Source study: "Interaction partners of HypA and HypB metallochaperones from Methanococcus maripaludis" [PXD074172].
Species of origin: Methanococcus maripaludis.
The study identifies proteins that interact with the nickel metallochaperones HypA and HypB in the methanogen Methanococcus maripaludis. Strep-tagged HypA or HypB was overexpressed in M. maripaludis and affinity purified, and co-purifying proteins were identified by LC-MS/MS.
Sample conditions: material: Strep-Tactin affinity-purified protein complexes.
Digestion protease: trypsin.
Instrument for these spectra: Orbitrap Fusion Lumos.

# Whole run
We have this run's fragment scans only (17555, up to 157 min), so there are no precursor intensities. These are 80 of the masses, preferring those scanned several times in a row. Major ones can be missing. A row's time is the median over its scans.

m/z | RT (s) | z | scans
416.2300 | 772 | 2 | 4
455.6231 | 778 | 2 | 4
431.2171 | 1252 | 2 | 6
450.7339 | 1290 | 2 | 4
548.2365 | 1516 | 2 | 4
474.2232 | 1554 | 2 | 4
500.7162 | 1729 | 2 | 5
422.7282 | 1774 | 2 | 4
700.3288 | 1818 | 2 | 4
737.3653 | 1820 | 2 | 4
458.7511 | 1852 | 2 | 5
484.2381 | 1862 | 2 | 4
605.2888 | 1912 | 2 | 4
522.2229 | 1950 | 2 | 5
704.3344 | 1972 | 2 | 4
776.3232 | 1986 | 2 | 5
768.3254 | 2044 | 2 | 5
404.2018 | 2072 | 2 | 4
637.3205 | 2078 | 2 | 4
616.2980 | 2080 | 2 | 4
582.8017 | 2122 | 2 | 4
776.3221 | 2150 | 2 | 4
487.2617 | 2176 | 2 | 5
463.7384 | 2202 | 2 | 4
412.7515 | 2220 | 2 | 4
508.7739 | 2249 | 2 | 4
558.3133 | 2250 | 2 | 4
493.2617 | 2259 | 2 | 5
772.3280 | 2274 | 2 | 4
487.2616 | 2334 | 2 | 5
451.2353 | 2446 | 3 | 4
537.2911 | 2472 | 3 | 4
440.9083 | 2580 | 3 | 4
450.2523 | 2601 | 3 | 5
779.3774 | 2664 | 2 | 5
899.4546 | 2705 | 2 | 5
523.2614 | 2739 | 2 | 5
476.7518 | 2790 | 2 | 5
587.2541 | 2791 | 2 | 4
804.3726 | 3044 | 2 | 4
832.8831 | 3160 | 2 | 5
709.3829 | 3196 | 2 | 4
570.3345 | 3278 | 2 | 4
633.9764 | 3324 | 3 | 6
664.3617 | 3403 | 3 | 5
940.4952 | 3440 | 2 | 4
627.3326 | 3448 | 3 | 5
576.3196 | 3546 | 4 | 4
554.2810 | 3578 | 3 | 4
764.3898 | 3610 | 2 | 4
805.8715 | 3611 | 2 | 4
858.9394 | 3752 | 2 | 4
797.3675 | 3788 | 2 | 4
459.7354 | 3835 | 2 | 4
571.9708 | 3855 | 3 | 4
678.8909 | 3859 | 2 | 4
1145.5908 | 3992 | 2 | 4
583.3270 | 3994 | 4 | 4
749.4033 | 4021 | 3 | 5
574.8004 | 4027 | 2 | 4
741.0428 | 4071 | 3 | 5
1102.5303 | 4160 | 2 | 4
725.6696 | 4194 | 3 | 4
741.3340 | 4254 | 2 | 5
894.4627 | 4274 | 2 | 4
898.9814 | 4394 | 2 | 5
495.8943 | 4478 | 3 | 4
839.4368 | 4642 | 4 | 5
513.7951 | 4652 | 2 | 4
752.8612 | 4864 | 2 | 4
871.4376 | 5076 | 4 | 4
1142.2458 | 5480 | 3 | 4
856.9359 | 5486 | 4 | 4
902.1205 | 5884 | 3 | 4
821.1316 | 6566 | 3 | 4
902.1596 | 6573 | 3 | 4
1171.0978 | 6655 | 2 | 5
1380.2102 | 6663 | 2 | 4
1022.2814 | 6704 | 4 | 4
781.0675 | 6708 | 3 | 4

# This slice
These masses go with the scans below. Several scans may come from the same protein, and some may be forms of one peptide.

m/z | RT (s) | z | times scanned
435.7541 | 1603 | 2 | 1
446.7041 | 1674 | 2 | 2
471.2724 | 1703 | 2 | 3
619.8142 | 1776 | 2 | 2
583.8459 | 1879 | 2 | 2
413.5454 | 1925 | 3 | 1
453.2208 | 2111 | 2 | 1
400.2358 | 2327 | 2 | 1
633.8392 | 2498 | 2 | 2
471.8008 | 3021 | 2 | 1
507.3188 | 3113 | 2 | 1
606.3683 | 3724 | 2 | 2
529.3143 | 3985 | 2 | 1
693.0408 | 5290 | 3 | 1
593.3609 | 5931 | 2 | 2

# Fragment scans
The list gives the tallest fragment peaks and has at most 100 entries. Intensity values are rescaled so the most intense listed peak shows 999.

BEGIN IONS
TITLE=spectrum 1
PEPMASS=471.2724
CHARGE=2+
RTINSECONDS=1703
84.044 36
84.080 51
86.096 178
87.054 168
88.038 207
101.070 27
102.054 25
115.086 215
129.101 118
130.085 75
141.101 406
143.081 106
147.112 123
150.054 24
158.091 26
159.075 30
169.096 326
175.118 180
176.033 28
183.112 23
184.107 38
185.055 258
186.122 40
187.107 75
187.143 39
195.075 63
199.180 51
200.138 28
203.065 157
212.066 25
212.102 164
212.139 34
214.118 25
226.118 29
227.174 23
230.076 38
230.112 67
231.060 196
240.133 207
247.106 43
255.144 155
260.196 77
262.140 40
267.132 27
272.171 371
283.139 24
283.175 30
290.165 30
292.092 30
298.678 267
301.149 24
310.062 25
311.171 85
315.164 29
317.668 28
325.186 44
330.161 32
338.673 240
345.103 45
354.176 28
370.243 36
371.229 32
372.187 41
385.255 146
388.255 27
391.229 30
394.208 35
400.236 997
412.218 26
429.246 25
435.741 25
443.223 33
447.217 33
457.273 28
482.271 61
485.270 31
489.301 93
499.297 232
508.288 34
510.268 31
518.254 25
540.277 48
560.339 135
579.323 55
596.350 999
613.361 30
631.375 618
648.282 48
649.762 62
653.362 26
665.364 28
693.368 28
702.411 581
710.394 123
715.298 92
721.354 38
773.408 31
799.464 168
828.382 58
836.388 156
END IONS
Candidate: AAPAAATQLK, confident
Marked peaks: 147.112 y1; 260.196 y2; 388.255 y3; 489.301 y4; 560.339 y5; 631.375 y6; 702.411 y7; 799.464 y8; 400.236 y8²⁺; 143.081 b2; 240.133 b3; 311.171 b4; 129.101 y1-H2O; 130.085 y1-NH3; 370.243 y3-H2O; 371.229 y3-NH3; 613.361 y6-H2O; 391.229 y8-H2O²⁺; 115.086 a2; 212.139 a3; 283.175 a4; 214.118 internal AAA; 283.139 internal ATQ-H2O; 301.149 internal ATQ; 315.164 internal AAAT; 372.187 internal AATQ; 412.218 internal PAAAT; 540.277 internal PAAATQ; 84.044 imm(Q-NH3); 84.080 imm(K-NH3); 86.096 imm(L/I); 101.070 imm(Q)

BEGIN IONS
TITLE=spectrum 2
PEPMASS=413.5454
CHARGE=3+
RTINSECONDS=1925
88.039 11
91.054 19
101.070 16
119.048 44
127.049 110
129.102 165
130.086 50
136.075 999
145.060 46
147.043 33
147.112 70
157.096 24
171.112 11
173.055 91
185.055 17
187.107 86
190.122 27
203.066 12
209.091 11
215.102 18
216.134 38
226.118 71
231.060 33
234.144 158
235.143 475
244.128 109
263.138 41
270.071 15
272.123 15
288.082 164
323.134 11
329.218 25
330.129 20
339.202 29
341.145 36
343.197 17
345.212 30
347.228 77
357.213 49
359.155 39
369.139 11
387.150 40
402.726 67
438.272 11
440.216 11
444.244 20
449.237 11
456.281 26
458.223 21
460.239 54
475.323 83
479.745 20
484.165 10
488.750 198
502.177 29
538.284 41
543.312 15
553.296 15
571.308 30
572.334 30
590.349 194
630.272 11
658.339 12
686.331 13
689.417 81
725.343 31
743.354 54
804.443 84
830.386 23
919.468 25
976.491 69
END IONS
Candidate: YVGDDVDKISK, confident
Marked peaks: 147.112 y1; 234.144 y2; 347.228 y3; 475.323 y4; 590.349 y5; 689.417 y6; 345.212 y6²⁺; 804.443 y7; 402.726 y7²⁺; 919.468 y8; 460.239 y8²⁺; 976.491 y9; 488.750 y9²⁺; 538.284 y10²⁺; 263.138 b2; 129.102 y1-H2O; 130.086 y1-NH3; 216.134 y2-H2O; 329.218 y3-H2O; 572.334 y5-H2O; 479.745 y9-H2O²⁺; 235.143 a2; 145.060 internal GD-CO; 157.096 internal VG; 173.055 internal GD; 187.107 internal DV-CO; 203.066 internal DD-CO; 215.102 internal DV; 231.060 internal DD; 244.128 internal DK; 272.123 internal VGD; 288.082 internal GDD; 330.129 internal DDV; 343.197 internal VDK; 357.213 internal DKI; 387.150 internal VGDD; 444.244 internal DKIS; 456.281 internal VDKI; 458.223 internal DVDK; 88.039 imm(D); 136.075 imm(Y)

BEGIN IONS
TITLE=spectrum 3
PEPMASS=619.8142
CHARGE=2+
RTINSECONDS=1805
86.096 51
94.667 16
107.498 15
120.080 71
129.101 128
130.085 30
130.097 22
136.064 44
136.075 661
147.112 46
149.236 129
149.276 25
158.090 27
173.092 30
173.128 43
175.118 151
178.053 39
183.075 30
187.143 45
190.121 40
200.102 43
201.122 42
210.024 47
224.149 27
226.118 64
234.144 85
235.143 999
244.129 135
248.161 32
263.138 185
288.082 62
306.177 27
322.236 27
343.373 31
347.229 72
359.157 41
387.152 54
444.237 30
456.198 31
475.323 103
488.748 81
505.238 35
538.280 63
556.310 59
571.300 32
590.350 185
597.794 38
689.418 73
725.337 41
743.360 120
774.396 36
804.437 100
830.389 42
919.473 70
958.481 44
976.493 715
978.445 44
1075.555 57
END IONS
The same neutral mass as scan 2, in a different charge state, but 2 min earlier. The peaks in common include that scan's y4, y5, y6, y7, y8, y9, y9²⁺ and y10²⁺.
Candidate: YVGDDVDKISK, confident
Marked peaks: 147.112 y1; 234.144 y2; 347.229 y3; 475.323 y4; 590.350 y5; 689.418 y6; 804.437 y7; 919.473 y8; 976.493 y9; 488.748 y9²⁺; 1075.555 y10; 538.280 y10²⁺; 263.138 b2; 129.101 y1-H2O; 130.085 y1-NH3; 958.481 y9-H2O; 235.143 a2; 173.128 internal IS-CO; 201.122 internal IS; 244.129 internal DK; 288.082 internal GDD; 387.152 internal VGDD; 86.096 imm(L/I); 136.075 imm(Y)

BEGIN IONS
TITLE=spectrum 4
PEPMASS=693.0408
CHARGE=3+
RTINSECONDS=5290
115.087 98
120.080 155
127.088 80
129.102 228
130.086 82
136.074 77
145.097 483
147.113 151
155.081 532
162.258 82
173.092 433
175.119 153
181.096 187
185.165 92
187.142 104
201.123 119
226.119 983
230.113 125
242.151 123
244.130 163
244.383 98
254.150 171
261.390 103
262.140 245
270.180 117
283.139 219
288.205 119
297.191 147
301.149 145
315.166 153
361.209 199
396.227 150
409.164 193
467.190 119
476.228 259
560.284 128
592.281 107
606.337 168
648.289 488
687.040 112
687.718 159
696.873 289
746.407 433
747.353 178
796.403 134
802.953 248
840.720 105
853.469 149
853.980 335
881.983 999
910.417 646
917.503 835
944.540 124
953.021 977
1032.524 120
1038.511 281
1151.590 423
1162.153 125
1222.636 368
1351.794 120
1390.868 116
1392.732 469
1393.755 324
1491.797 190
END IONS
Candidate: ATAAGTIVGIALKYVGDDVDK, confident
Marked peaks: 147.113 y1; 262.140 y2; 361.209 y3; 476.228 y4; 648.289 y6; 747.353 y7; 910.417 y8; 1038.511 y9; 1151.590 y10; 1222.636 y11; 1392.732 y13; 696.873 y13²⁺; 1491.797 y14; 746.407 y14²⁺; 802.953 y15²⁺; 853.469 y16²⁺; 881.983 y17²⁺; 917.503 y18²⁺; 953.021 y19²⁺; 173.092 b2; 244.130 b3; 315.166 b4; 129.102 y1-H2O; 130.086 y1-NH3; 155.081 b2-H2O; 226.119 b3-H2O; 145.097 a2; 687.040 precursor-H2O³⁺; 230.113 internal AGT; 242.151 internal GIA; 270.180 internal IVG; 301.149 internal TAAG; 136.074 imm(Y)

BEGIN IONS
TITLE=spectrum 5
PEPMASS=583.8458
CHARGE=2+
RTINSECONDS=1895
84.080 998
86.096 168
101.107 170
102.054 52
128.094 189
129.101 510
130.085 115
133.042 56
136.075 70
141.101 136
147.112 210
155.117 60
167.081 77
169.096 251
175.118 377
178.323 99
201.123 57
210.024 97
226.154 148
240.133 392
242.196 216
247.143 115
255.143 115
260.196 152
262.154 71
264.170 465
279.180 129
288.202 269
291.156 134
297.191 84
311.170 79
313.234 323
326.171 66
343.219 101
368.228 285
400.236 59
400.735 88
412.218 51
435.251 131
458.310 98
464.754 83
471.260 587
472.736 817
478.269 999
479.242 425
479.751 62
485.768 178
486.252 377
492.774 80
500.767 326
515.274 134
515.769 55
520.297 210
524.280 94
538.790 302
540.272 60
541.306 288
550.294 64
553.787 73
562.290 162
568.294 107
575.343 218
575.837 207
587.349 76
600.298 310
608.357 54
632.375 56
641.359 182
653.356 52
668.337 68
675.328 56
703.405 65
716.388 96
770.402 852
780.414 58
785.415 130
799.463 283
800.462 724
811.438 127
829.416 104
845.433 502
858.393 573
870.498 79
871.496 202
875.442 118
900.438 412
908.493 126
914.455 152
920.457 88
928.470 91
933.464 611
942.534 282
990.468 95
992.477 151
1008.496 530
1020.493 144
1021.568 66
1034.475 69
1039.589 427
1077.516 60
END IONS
Against scan 1, the neutral mass is about 225.15 Da heavier. Recurring here: scan 1's y1, y2, y8 and y8²⁺. Moved by the same mass: that scan's b2 to 368.228 (b4 here).
Candidate: KPAAPAAATQLK, tentative
Marked peaks: 147.112 y1; 260.196 y2; 799.463 y8; 400.236 y8²⁺; 870.498 y9; 226.154 b2; 297.191 b3; 368.228 b4; 129.101 y1-H2O; 130.085 y1-NH3; 1021.568 y11-NH3; 279.180 b3-H2O; 101.107 a1; 84.080 imm(K-NH3); 86.096 imm(L/I)

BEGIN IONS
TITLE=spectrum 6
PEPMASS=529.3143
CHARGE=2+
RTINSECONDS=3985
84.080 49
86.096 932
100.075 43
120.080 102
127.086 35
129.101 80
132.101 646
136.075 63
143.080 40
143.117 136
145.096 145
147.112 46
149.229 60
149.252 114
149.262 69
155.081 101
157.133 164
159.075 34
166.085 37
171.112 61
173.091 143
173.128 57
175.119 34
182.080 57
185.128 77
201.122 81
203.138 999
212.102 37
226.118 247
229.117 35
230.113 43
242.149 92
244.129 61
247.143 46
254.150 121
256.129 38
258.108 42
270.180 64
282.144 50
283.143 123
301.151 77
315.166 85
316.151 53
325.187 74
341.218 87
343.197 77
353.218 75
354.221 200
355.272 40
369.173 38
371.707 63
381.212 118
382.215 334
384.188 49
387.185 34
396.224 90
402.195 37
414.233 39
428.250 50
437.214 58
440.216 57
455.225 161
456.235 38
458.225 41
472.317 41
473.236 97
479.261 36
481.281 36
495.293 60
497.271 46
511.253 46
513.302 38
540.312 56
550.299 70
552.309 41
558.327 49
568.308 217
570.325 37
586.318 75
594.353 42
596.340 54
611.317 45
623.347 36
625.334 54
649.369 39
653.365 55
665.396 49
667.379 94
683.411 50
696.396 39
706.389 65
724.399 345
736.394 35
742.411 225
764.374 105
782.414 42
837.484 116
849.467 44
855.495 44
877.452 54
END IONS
Against scan 4, the neutral mass is about 1019.49 Da lighter. Shared peaks include that scan's b2, b3 and b4. Shifted by that mass: that scan's y10 to 132.101 (y1 here), y14 to 472.317 (y5 here).
Candidate: ATAAGTIVGIAL, confident
Marked peaks: 132.101 y1; 203.138 y2; 472.317 y5; 173.091 b2; 244.129 b3; 315.166 b4; 473.236 b6; 586.318 b7; 742.411 b9; 855.495 b10; 185.128 y2-H2O; 155.081 b2-H2O; 226.118 b3-H2O; 455.225 b6-H2O; 568.308 b7-H2O; 667.379 b8-H2O; 724.399 b9-H2O; 837.484 b10-H2O; 145.096 a2; 558.327 a7; 143.080 internal AA; 143.117 internal GI-CO; 159.075 internal GT; 171.112 internal GI; 212.102 internal AGT-H2O; 230.113 internal AGT; 242.149 internal GIA; 270.180 internal IVG; 301.151 internal TAAG; 341.218 internal VGIA; 343.197 internal AGTI; 86.096 imm(L/I)

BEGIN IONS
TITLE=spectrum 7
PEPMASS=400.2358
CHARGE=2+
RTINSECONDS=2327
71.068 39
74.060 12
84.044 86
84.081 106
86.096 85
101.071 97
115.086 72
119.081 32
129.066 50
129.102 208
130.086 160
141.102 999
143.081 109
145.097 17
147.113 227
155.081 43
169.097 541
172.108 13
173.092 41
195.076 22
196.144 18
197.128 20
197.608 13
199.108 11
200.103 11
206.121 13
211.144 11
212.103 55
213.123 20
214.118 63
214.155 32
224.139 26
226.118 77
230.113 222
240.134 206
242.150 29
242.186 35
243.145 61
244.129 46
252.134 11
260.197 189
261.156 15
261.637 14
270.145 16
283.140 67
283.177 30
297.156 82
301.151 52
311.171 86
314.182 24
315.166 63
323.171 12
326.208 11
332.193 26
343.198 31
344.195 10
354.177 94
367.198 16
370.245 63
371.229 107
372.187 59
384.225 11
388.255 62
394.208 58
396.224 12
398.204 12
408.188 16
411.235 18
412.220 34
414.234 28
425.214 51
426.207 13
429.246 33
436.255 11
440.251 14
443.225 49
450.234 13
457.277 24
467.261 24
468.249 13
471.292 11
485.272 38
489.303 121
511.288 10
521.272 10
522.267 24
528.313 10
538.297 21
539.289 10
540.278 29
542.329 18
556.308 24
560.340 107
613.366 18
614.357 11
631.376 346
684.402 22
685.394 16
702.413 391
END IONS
Relative to scan 1, the neutral mass is about 142.07 Da lighter. The peaks in common include that scan's y1, y2, y3, y4, y5, y6 and y7. Moved by the same mass: that scan's b4 to 169.097 (b2 here).
Candidate: PAAATQLK, confident
Marked peaks: 147.113 y1; 260.197 y2; 388.255 y3; 489.303 y4; 560.340 y5; 631.376 y6; 702.413 y7; 169.097 b2; 240.134 b3; 311.171 b4; 412.220 b5; 540.278 b6; 129.102 y1-H2O; 130.086 y1-NH3; 242.186 y2-H2O; 370.245 y3-H2O; 371.229 y3-NH3; 471.292 y4-H2O; 542.329 y5-H2O; 613.366 y6-H2O; 684.402 y7-H2O; 685.394 y7-NH3; 343.198 y7-NH3²⁺; 394.208 b5-H2O; 522.267 b6-H2O; 141.102 a2; 283.177 a4; 384.225 a5; 115.086 internal AA-CO; 143.081 internal AA; 145.097 internal AT-CO; 155.081 internal AT-H2O; 173.092 internal AT; 212.103 internal TQ-H2O; 214.118 internal AAA; 214.155 internal QL-CO; 226.118 internal AAT-H2O; 230.113 internal TQ; 242.150 internal QL; 244.129 internal AAT; 283.140 internal ATQ-H2O; 301.151 internal ATQ; 315.166 internal AAAT; 372.187 internal AATQ; 414.234 internal ATQL; 74.060 imm(T); 84.044 imm(Q-NH3); 84.081 imm(K-NH3); 86.096 imm(L/I); 101.071 imm(Q)

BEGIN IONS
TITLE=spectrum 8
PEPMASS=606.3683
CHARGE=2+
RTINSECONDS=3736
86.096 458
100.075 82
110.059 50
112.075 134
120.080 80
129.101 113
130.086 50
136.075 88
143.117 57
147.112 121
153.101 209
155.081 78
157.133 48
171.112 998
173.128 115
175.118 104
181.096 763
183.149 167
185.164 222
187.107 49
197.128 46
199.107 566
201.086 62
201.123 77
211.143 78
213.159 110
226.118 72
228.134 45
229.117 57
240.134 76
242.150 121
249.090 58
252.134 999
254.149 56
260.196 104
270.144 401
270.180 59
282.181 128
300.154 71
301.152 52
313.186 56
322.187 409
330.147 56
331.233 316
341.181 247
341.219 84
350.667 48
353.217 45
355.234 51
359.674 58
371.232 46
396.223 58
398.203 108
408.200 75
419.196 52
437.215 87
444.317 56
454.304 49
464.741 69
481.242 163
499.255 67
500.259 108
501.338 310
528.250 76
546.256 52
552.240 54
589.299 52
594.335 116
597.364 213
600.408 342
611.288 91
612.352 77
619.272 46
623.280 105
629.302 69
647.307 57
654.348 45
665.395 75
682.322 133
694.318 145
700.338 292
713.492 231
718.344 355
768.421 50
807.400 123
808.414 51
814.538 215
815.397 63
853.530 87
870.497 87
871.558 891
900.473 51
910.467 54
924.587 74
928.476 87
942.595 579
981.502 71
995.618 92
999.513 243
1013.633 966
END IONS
Candidate: [+26.0157]-ATAAGTIVGIALK, fairly confident
Marked peaks: 147.112 y1; 260.196 y2; 331.233 y3; 444.317 y4; 501.338 y5; 600.408 y6; 713.492 y7; 814.538 y8; 871.558 y9; 942.595 y10; 1013.633 y11; 199.107 b2; 270.144 b3; 341.181 b4; 398.203 b5; 499.255 b6; 768.421 b9; 129.101 y1-H2O; 130.086 y1-NH3; 924.587 y10-H2O; 995.618 y11-H2O; 181.096 b2-H2O; 252.134 b3-H2O; 481.242 b6-H2O; 171.112 a2; 242.150 a3; 313.186 a4; 597.364 precursor-H2O²⁺; 185.164 internal IV-CO; 213.159 internal IV; 270.180 internal IVG; 301.152 internal TAAG; 341.219 internal VGIA; 355.234 internal GIAL; 86.096 imm(L/I)

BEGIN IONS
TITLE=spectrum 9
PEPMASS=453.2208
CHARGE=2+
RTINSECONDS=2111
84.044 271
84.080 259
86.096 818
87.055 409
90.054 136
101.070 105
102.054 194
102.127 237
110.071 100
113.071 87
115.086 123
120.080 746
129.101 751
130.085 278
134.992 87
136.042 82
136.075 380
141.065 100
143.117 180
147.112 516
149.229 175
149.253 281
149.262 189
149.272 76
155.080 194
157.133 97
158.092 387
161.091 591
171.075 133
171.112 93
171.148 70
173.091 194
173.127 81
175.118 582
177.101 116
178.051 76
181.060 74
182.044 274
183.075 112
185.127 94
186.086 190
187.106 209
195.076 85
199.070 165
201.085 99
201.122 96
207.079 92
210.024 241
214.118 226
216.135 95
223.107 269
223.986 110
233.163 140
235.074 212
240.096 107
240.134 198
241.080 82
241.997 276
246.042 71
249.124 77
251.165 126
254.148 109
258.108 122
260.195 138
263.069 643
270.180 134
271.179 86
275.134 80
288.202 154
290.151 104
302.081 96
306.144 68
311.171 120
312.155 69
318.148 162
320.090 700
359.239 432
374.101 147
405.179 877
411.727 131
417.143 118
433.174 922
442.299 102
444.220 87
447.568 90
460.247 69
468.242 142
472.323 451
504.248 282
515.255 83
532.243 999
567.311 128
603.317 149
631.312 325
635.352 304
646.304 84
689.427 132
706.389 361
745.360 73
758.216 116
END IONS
Candidate: DM[+15.9949]GIVVNAA, confident
Marked peaks: 90.054 y1; 161.091 y2; 275.134 y3; 263.069 b2; 320.090 b3; 433.174 b4; 532.243 b5; 631.312 b6; 745.360 b7; 258.108 y3-NH3; 199.070 b2-CH4SO; 302.081 b3-H2O; 468.242 b5-CH4SO; 567.311 b6-CH4SO; 235.074 a2; 405.179 a4; 504.248 a5; 603.317 a6; 444.220 precursor-H2O²⁺; 270.180 internal GIV; 318.148 internal M[+15.9949]GI; 86.096 imm(L/I); 87.055 imm(N)

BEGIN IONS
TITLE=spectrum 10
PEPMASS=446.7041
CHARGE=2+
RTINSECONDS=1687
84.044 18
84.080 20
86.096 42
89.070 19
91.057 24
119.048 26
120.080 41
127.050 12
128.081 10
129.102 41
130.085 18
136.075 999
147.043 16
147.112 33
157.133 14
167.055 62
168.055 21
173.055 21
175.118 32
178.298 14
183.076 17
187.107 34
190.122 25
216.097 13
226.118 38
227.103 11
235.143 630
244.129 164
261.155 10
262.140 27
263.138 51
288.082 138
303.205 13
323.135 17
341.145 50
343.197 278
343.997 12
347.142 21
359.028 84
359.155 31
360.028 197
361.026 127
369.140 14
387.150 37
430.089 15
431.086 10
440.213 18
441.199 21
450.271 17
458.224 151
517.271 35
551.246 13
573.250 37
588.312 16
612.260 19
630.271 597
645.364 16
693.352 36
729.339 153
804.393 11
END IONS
Relative to scan 3, the neutral mass is about 346.22 Da lighter. Recurring here: scan 3's b2 and y1. Moved by the same mass: that scan's y5 to 244.129 (y2 here), y6 to 343.197 (y3 here), y7 to 458.224 (y4 here), y8 to 573.250 (y5 here), y9 to 630.271 (y6 here).
Candidate: YVGDDVD[-18.0106]K, fairly confident
Marked peaks: 147.112 y1; 244.129 y2; 343.197 y3; 458.224 y4; 573.250 y5; 630.271 y6; 729.339 y7; 263.138 b2; 129.102 y1-H2O; 130.085 y1-NH3; 226.118 y2-H2O; 227.103 y2-NH3; 440.213 y4-H2O; 441.199 y4-NH3; 612.260 y6-H2O; 235.143 a2; 173.055 internal GD; 288.082 internal GDD; 387.150 internal VGDD; 84.080 imm(K-NH3); 136.075 imm(Y)

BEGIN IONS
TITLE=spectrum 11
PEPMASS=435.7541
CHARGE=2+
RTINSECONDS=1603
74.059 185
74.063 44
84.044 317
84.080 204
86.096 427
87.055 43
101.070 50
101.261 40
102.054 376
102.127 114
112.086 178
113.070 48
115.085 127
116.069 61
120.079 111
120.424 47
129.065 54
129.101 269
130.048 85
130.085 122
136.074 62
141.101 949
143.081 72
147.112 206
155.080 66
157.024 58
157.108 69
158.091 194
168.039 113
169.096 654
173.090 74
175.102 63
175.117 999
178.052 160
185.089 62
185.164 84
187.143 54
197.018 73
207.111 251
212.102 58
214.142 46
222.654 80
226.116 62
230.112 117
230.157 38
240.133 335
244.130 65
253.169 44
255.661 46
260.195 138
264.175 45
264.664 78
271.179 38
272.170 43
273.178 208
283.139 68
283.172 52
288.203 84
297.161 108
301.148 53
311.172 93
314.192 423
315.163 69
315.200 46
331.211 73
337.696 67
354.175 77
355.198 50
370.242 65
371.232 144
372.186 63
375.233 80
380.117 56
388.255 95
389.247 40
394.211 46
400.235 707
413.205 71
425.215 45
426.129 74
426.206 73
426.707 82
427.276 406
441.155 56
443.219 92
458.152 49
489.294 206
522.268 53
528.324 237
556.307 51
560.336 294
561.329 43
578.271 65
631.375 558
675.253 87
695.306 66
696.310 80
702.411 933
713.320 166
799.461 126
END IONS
Compared with scan 1, the neutral mass is about 71.04 Da lighter. Recurring here: that scan's y2, y3, y4, y5, y6, y7, y8 and y8²⁺. Shifted by that mass: scan 1's b3 to 169.096 (b2 here), b4 to 240.133 (b3 here).
Candidate: APAAATQLK, confident
Marked peaks: 147.112 y1; 260.195 y2; 388.255 y3; 489.294 y4; 560.336 y5; 631.375 y6; 702.411 y7; 799.461 y8; 400.235 y8²⁺; 169.096 b2; 240.133 b3; 311.172 b4; 129.101 y1-H2O; 130.085 y1-NH3; 370.242 y3-H2O; 371.232 y3-NH3; 141.101 a2; 283.139 internal ATQ-H2O; 301.148 internal ATQ; 315.163 internal AAAT; 372.186 internal AATQ; 74.059 imm(T); 84.044 imm(Q-NH3); 84.080 imm(K-NH3); 86.096 imm(L/I); 101.070 imm(Q)

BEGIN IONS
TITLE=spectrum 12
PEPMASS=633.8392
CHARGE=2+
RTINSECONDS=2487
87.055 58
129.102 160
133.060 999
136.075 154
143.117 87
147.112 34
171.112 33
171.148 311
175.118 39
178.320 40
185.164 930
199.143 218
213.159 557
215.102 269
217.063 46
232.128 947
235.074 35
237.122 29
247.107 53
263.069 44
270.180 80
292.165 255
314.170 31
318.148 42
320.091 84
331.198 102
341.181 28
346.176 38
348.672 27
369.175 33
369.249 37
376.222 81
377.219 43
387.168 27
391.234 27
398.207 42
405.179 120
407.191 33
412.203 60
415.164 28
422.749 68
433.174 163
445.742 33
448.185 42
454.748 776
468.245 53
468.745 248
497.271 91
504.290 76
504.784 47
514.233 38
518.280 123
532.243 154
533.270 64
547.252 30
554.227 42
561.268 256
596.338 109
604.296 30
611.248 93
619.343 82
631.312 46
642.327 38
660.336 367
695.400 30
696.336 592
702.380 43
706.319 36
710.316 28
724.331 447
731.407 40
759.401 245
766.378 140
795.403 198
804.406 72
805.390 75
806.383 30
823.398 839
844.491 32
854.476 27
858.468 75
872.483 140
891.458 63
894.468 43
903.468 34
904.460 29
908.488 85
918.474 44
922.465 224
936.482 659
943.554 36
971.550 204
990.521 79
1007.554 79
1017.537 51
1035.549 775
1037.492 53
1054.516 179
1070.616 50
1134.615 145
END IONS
Candidate: LVYKDM[+15.9949]GIVVN, confident
Marked peaks: 133.060 y1; 232.128 y2; 331.198 y3; 891.458 y8; 1054.516 y9; 213.159 b2; 376.222 b3; 619.343 b5; 766.378 b6; 823.398 b7; 412.203 b7²⁺; 936.482 b8; 468.745 b8²⁺; 1035.549 b9; 518.280 b9²⁺; 1134.615 b10; 215.102 y2-NH3; 314.170 y3-NH3; 631.312 y6-NH3; 990.521 y9-CH4SO; 1037.492 y9-NH3; 702.380 b6-CH4SO; 759.401 b7-CH4SO; 805.390 b7-H2O; 872.483 b8-CH4SO; 918.474 b8-H2O; 971.550 b9-CH4SO; 1017.537 b9-H2O; 1070.616 b10-CH4SO; 185.164 a2; 795.403 a7; 908.488 a8; 1007.554 a9; 143.117 internal GI-CO; 171.112 internal GI; 171.148 internal VV-CO; 199.143 internal VV; 235.074 internal DM[+15.9949]-CO; 263.069 internal DM[+15.9949]; 270.180 internal GIV; 292.165 internal YK; 318.148 internal M[+15.9949]GI; 320.091 internal DM[+15.9949]G; 369.249 internal GIVV; 391.234 internal VYK; 407.191 internal YKD; 433.174 internal DM[+15.9949]GI; 448.185 internal KDM[+15.9949]G; 554.227 internal YKDM[+15.9949]; 87.055 imm(N); 136.075 imm(Y)

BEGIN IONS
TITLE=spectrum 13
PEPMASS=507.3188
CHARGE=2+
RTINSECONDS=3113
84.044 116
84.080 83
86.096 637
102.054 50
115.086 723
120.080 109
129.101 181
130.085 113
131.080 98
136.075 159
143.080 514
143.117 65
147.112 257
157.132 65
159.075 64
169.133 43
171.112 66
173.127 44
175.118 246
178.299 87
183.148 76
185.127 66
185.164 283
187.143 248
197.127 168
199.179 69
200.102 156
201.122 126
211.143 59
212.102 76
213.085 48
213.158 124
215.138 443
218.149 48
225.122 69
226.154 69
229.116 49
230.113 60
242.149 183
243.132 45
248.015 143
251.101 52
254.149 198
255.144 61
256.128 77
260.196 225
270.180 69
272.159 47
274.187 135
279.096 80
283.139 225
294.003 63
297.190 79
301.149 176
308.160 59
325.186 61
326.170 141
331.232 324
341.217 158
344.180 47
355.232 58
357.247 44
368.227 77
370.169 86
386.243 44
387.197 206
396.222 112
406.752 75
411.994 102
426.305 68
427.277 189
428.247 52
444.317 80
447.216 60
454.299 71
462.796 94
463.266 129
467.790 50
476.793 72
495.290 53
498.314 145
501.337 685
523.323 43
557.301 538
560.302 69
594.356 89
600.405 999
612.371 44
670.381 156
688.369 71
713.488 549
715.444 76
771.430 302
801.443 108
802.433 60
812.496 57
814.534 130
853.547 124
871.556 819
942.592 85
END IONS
Against scan 8, this peptide measures about 198.10 Da lighter. Shared peaks include that scan's y3, y4, y5, y6, y7, y8, y9 and y10. Shifted by that mass: scan 8's b4 to 143.080 (b2 here), b5 to 200.102 (b3 here), b6 to 301.149 (b4 here).
Candidate: AAGTIVGIALK, confident
Marked peaks: 147.112 y1; 260.196 y2; 331.232 y3; 444.317 y4; 501.337 y5; 600.405 y6; 713.488 y7; 357.247 y7²⁺; 814.534 y8; 871.556 y9; 942.592 y10; 143.080 b2; 200.102 b3; 301.149 b4; 129.101 y1-H2O; 130.085 y1-NH3; 426.305 y4-H2O; 853.547 y9-H2O; 427.277 y9-H2O²⁺; 462.796 y10-H2O²⁺; 283.139 b4-H2O; 396.222 b5-H2O; 495.290 b6-H2O; 115.086 a2; 498.314 precursor-H2O²⁺; 131.080 internal GT-CO; 143.117 internal GI-CO; 157.132 internal IA-CO; 159.075 internal GT; 171.112 internal GI; 185.127 internal IA; 185.164 internal IV-CO; 187.143 internal TI-CO; 197.127 internal TI-H2O; 212.102 internal AGT-H2O; 213.158 internal IV; 215.138 internal TI; 230.113 internal AGT; 242.149 internal GIA; 254.149 internal GTI-H2O; 270.180 internal IVG; 272.159 internal GTI; 341.217 internal VGIA; 355.232 internal GIAL; 84.080 imm(K-NH3); 86.096 imm(L/I)

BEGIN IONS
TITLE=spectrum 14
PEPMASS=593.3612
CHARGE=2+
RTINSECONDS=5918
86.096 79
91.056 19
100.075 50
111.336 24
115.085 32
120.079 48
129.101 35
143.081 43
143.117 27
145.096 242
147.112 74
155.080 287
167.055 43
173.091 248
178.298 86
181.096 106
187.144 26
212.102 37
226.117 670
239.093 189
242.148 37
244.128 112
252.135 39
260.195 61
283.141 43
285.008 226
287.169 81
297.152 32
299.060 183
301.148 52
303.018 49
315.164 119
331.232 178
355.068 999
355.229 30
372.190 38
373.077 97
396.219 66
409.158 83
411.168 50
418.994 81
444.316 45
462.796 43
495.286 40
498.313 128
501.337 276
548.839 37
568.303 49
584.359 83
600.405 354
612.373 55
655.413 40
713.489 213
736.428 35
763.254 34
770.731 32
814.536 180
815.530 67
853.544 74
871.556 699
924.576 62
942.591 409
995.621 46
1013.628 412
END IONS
Relative to scan 8, the neutral mass is about 26.01 Da lighter. Shared peaks include scan 8's y4, y5, y6, y7, y8, y9, y10 and y11. Shifted by that mass: scan 8's b2 to 173.091, b3 to 244.128, b4 to 315.164, b5 to 372.190.
Candidate: ATAAGTIVGIALK, confident
Marked peaks: 147.112 y1; 260.195 y2; 331.232 y3; 444.316 y4; 501.337 y5; 600.405 y6; 713.489 y7; 814.536 y8; 871.556 y9; 942.591 y10; 1013.628 y11; 173.091 b2; 244.128 b3; 315.164 b4; 372.190 b5; 129.101 y1-H2O; 853.544 y9-H2O; 924.576 y10-H2O; 462.796 y10-H2O²⁺; 995.621 y11-H2O; 498.313 y11-H2O²⁺; 548.839 y12-H2O²⁺; 155.080 b2-H2O; 226.117 b3-H2O; 297.152 b4-H2O; 568.303 b7-H2O; 145.096 a2; 287.169 a4; 584.359 precursor-H2O²⁺; 115.085 internal AA-CO; 143.081 internal AA; 242.148 internal GIA; 301.148 internal TAAG; 355.229 internal GIAL; 86.096 imm(L/I)

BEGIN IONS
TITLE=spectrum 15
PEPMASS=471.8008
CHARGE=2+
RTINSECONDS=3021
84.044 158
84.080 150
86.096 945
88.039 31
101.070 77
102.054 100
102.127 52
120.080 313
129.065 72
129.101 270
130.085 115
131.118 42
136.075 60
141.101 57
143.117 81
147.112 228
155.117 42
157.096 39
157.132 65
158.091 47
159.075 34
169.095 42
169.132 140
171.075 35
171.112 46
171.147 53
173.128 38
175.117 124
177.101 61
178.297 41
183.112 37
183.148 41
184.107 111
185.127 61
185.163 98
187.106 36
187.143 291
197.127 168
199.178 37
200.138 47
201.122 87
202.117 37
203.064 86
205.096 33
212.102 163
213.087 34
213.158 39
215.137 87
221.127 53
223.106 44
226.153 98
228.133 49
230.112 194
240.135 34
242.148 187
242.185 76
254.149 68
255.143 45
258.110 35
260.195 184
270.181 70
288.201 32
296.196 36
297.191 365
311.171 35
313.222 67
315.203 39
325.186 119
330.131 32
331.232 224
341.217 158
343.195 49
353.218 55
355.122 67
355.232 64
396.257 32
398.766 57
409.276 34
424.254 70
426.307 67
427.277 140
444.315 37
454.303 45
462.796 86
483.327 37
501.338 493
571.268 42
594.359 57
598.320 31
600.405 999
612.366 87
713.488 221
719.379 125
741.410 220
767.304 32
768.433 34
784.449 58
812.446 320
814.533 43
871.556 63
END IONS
Against scan 13, the neutral mass is about 71.04 Da lighter. Recurring here: scan 13's y2, y3, y4, y5, y6, y7, y8 and y9. Shifted by that mass: that scan's b3 to 129.065 (b2 here), b4 to 230.112 (b3 here).
Candidate: AGTIVGIALK, confident
Marked peaks: 147.112 y1; 260.195 y2; 331.232 y3; 444.315 y4; 501.338 y5; 600.405 y6; 713.488 y7; 814.533 y8; 871.556 y9; 129.065 b2; 230.112 b3; 343.195 b4; 612.366 b7; 129.101 y1-H2O; 130.085 y1-NH3; 242.185 y2-H2O; 313.222 y3-H2O; 426.307 y4-H2O; 398.766 y8-H2O²⁺; 427.277 y9-H2O²⁺; 212.102 b3-H2O; 325.186 b4-H2O; 424.254 b5-H2O; 594.359 b7-H2O; 101.070 a2; 202.117 a3; 315.203 a4; 462.796 precursor-H2O²⁺; 143.117 internal GI-CO; 157.096 internal VG; 157.132 internal IA-CO; 159.075 internal GT; 171.112 internal GI; 185.127 internal IA; 185.163 internal IV-CO; 187.143 internal TI-CO; 197.127 internal TI-H2O; 213.158 internal IV; 215.137 internal TI; 242.148 internal GIA; 270.181 internal IVG; 341.217 internal VGIA; 355.232 internal GIAL; 84.080 imm(K-NH3); 86.096 imm(L/I)

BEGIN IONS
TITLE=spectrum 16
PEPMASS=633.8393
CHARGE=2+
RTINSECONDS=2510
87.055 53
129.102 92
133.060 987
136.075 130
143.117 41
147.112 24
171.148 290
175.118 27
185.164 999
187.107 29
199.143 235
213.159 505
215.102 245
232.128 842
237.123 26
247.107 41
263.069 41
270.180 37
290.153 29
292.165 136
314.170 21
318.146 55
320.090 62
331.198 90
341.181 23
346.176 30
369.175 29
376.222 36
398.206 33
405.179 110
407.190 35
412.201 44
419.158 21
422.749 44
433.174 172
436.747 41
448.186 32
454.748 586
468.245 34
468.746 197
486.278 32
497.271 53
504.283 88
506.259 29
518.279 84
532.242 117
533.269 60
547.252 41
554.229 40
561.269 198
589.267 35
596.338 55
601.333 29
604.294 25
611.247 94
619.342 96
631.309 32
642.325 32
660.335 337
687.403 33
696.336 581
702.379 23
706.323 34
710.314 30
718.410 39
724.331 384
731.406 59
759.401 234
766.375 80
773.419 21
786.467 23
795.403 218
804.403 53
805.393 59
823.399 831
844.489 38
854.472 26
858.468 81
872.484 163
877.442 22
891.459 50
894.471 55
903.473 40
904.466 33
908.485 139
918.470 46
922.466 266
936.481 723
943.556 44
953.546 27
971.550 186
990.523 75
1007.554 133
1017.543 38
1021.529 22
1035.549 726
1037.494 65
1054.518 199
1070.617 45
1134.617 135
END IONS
The same precursor as scan 12 and at about the same time. Recurring here: that scan's b9, b9²⁺, b10, y1, y2, y3, y8 and y9.
Candidate: LVYKDM[+15.9949]GIVVN, confident
Marked peaks: 133.060 y1; 232.128 y2; 331.198 y3; 891.459 y8; 1054.518 y9; 213.159 b2; 376.222 b3; 619.342 b5; 766.375 b6; 823.399 b7; 412.201 b7²⁺; 936.481 b8; 468.746 b8²⁺; 1035.549 b9; 518.279 b9²⁺; 1134.617 b10; 215.102 y2-NH3; 314.170 y3-NH3; 631.309 y6-NH3; 990.523 y9-CH4SO; 1037.494 y9-NH3; 601.333 b5-H2O; 702.379 b6-CH4SO; 759.401 b7-CH4SO; 805.393 b7-H2O; 872.484 b8-CH4SO; 918.470 b8-H2O; 971.550 b9-CH4SO; 1017.543 b9-H2O; 1070.617 b10-CH4SO; 185.164 a2; 795.403 a7; 908.485 a8; 1007.554 a9; 171.148 internal VV-CO; 199.143 internal VV; 263.069 internal DM[+15.9949]; 270.180 internal GIV; 292.165 internal YK; 318.146 internal M[+15.9949]GI; 320.090 internal DM[+15.9949]G; 407.190 internal YKD; 433.174 internal DM[+15.9949]GI; 448.186 internal KDM[+15.9949]G; 506.259 internal VYKD; 554.229 internal YKDM[+15.9949]; 87.055 imm(N); 136.075 imm(Y)

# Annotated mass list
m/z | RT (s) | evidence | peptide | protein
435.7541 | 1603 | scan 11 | APAAATQLK | slp
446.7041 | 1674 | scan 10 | YVGDDVD[-18.0106]K | slp
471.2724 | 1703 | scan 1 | AAPAAATQLK | slp
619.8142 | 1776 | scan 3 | YVGDDVDKISK | slp
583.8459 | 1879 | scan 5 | KPAAPAAATQLK (uncertain) | slp, if the peptide is right
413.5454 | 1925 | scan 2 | YVGDDVDKISK | slp
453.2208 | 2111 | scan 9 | DM[+15.9949]GIVVNAA | slp
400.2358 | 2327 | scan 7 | PAAATQLK | slp
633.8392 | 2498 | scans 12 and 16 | LVYKDM[+15.9949]GIVVN | slp
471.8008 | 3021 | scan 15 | AGTIVGIALK | slp
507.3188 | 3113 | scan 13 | AAGTIVGIALK | slp
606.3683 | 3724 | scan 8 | [+26.0157]-ATAAGTIVGIALK | slp
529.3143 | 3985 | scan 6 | ATAAGTIVGIAL | slp
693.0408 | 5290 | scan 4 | ATAAGTIVGIALKYVGDDVDK | slp
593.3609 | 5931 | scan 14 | ATAAGTIVGIALK | slp

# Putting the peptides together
- Scans 1, 2, 3, 4, 6, 7, 8, 9, 10, 11, 12, 13, 14, 15 and 16: 12 peptides of S-layer protein (slp, Q6M088). These scans cover residues 332-354 and 404-427 of its 575 residues. Scan 5 may belong here too.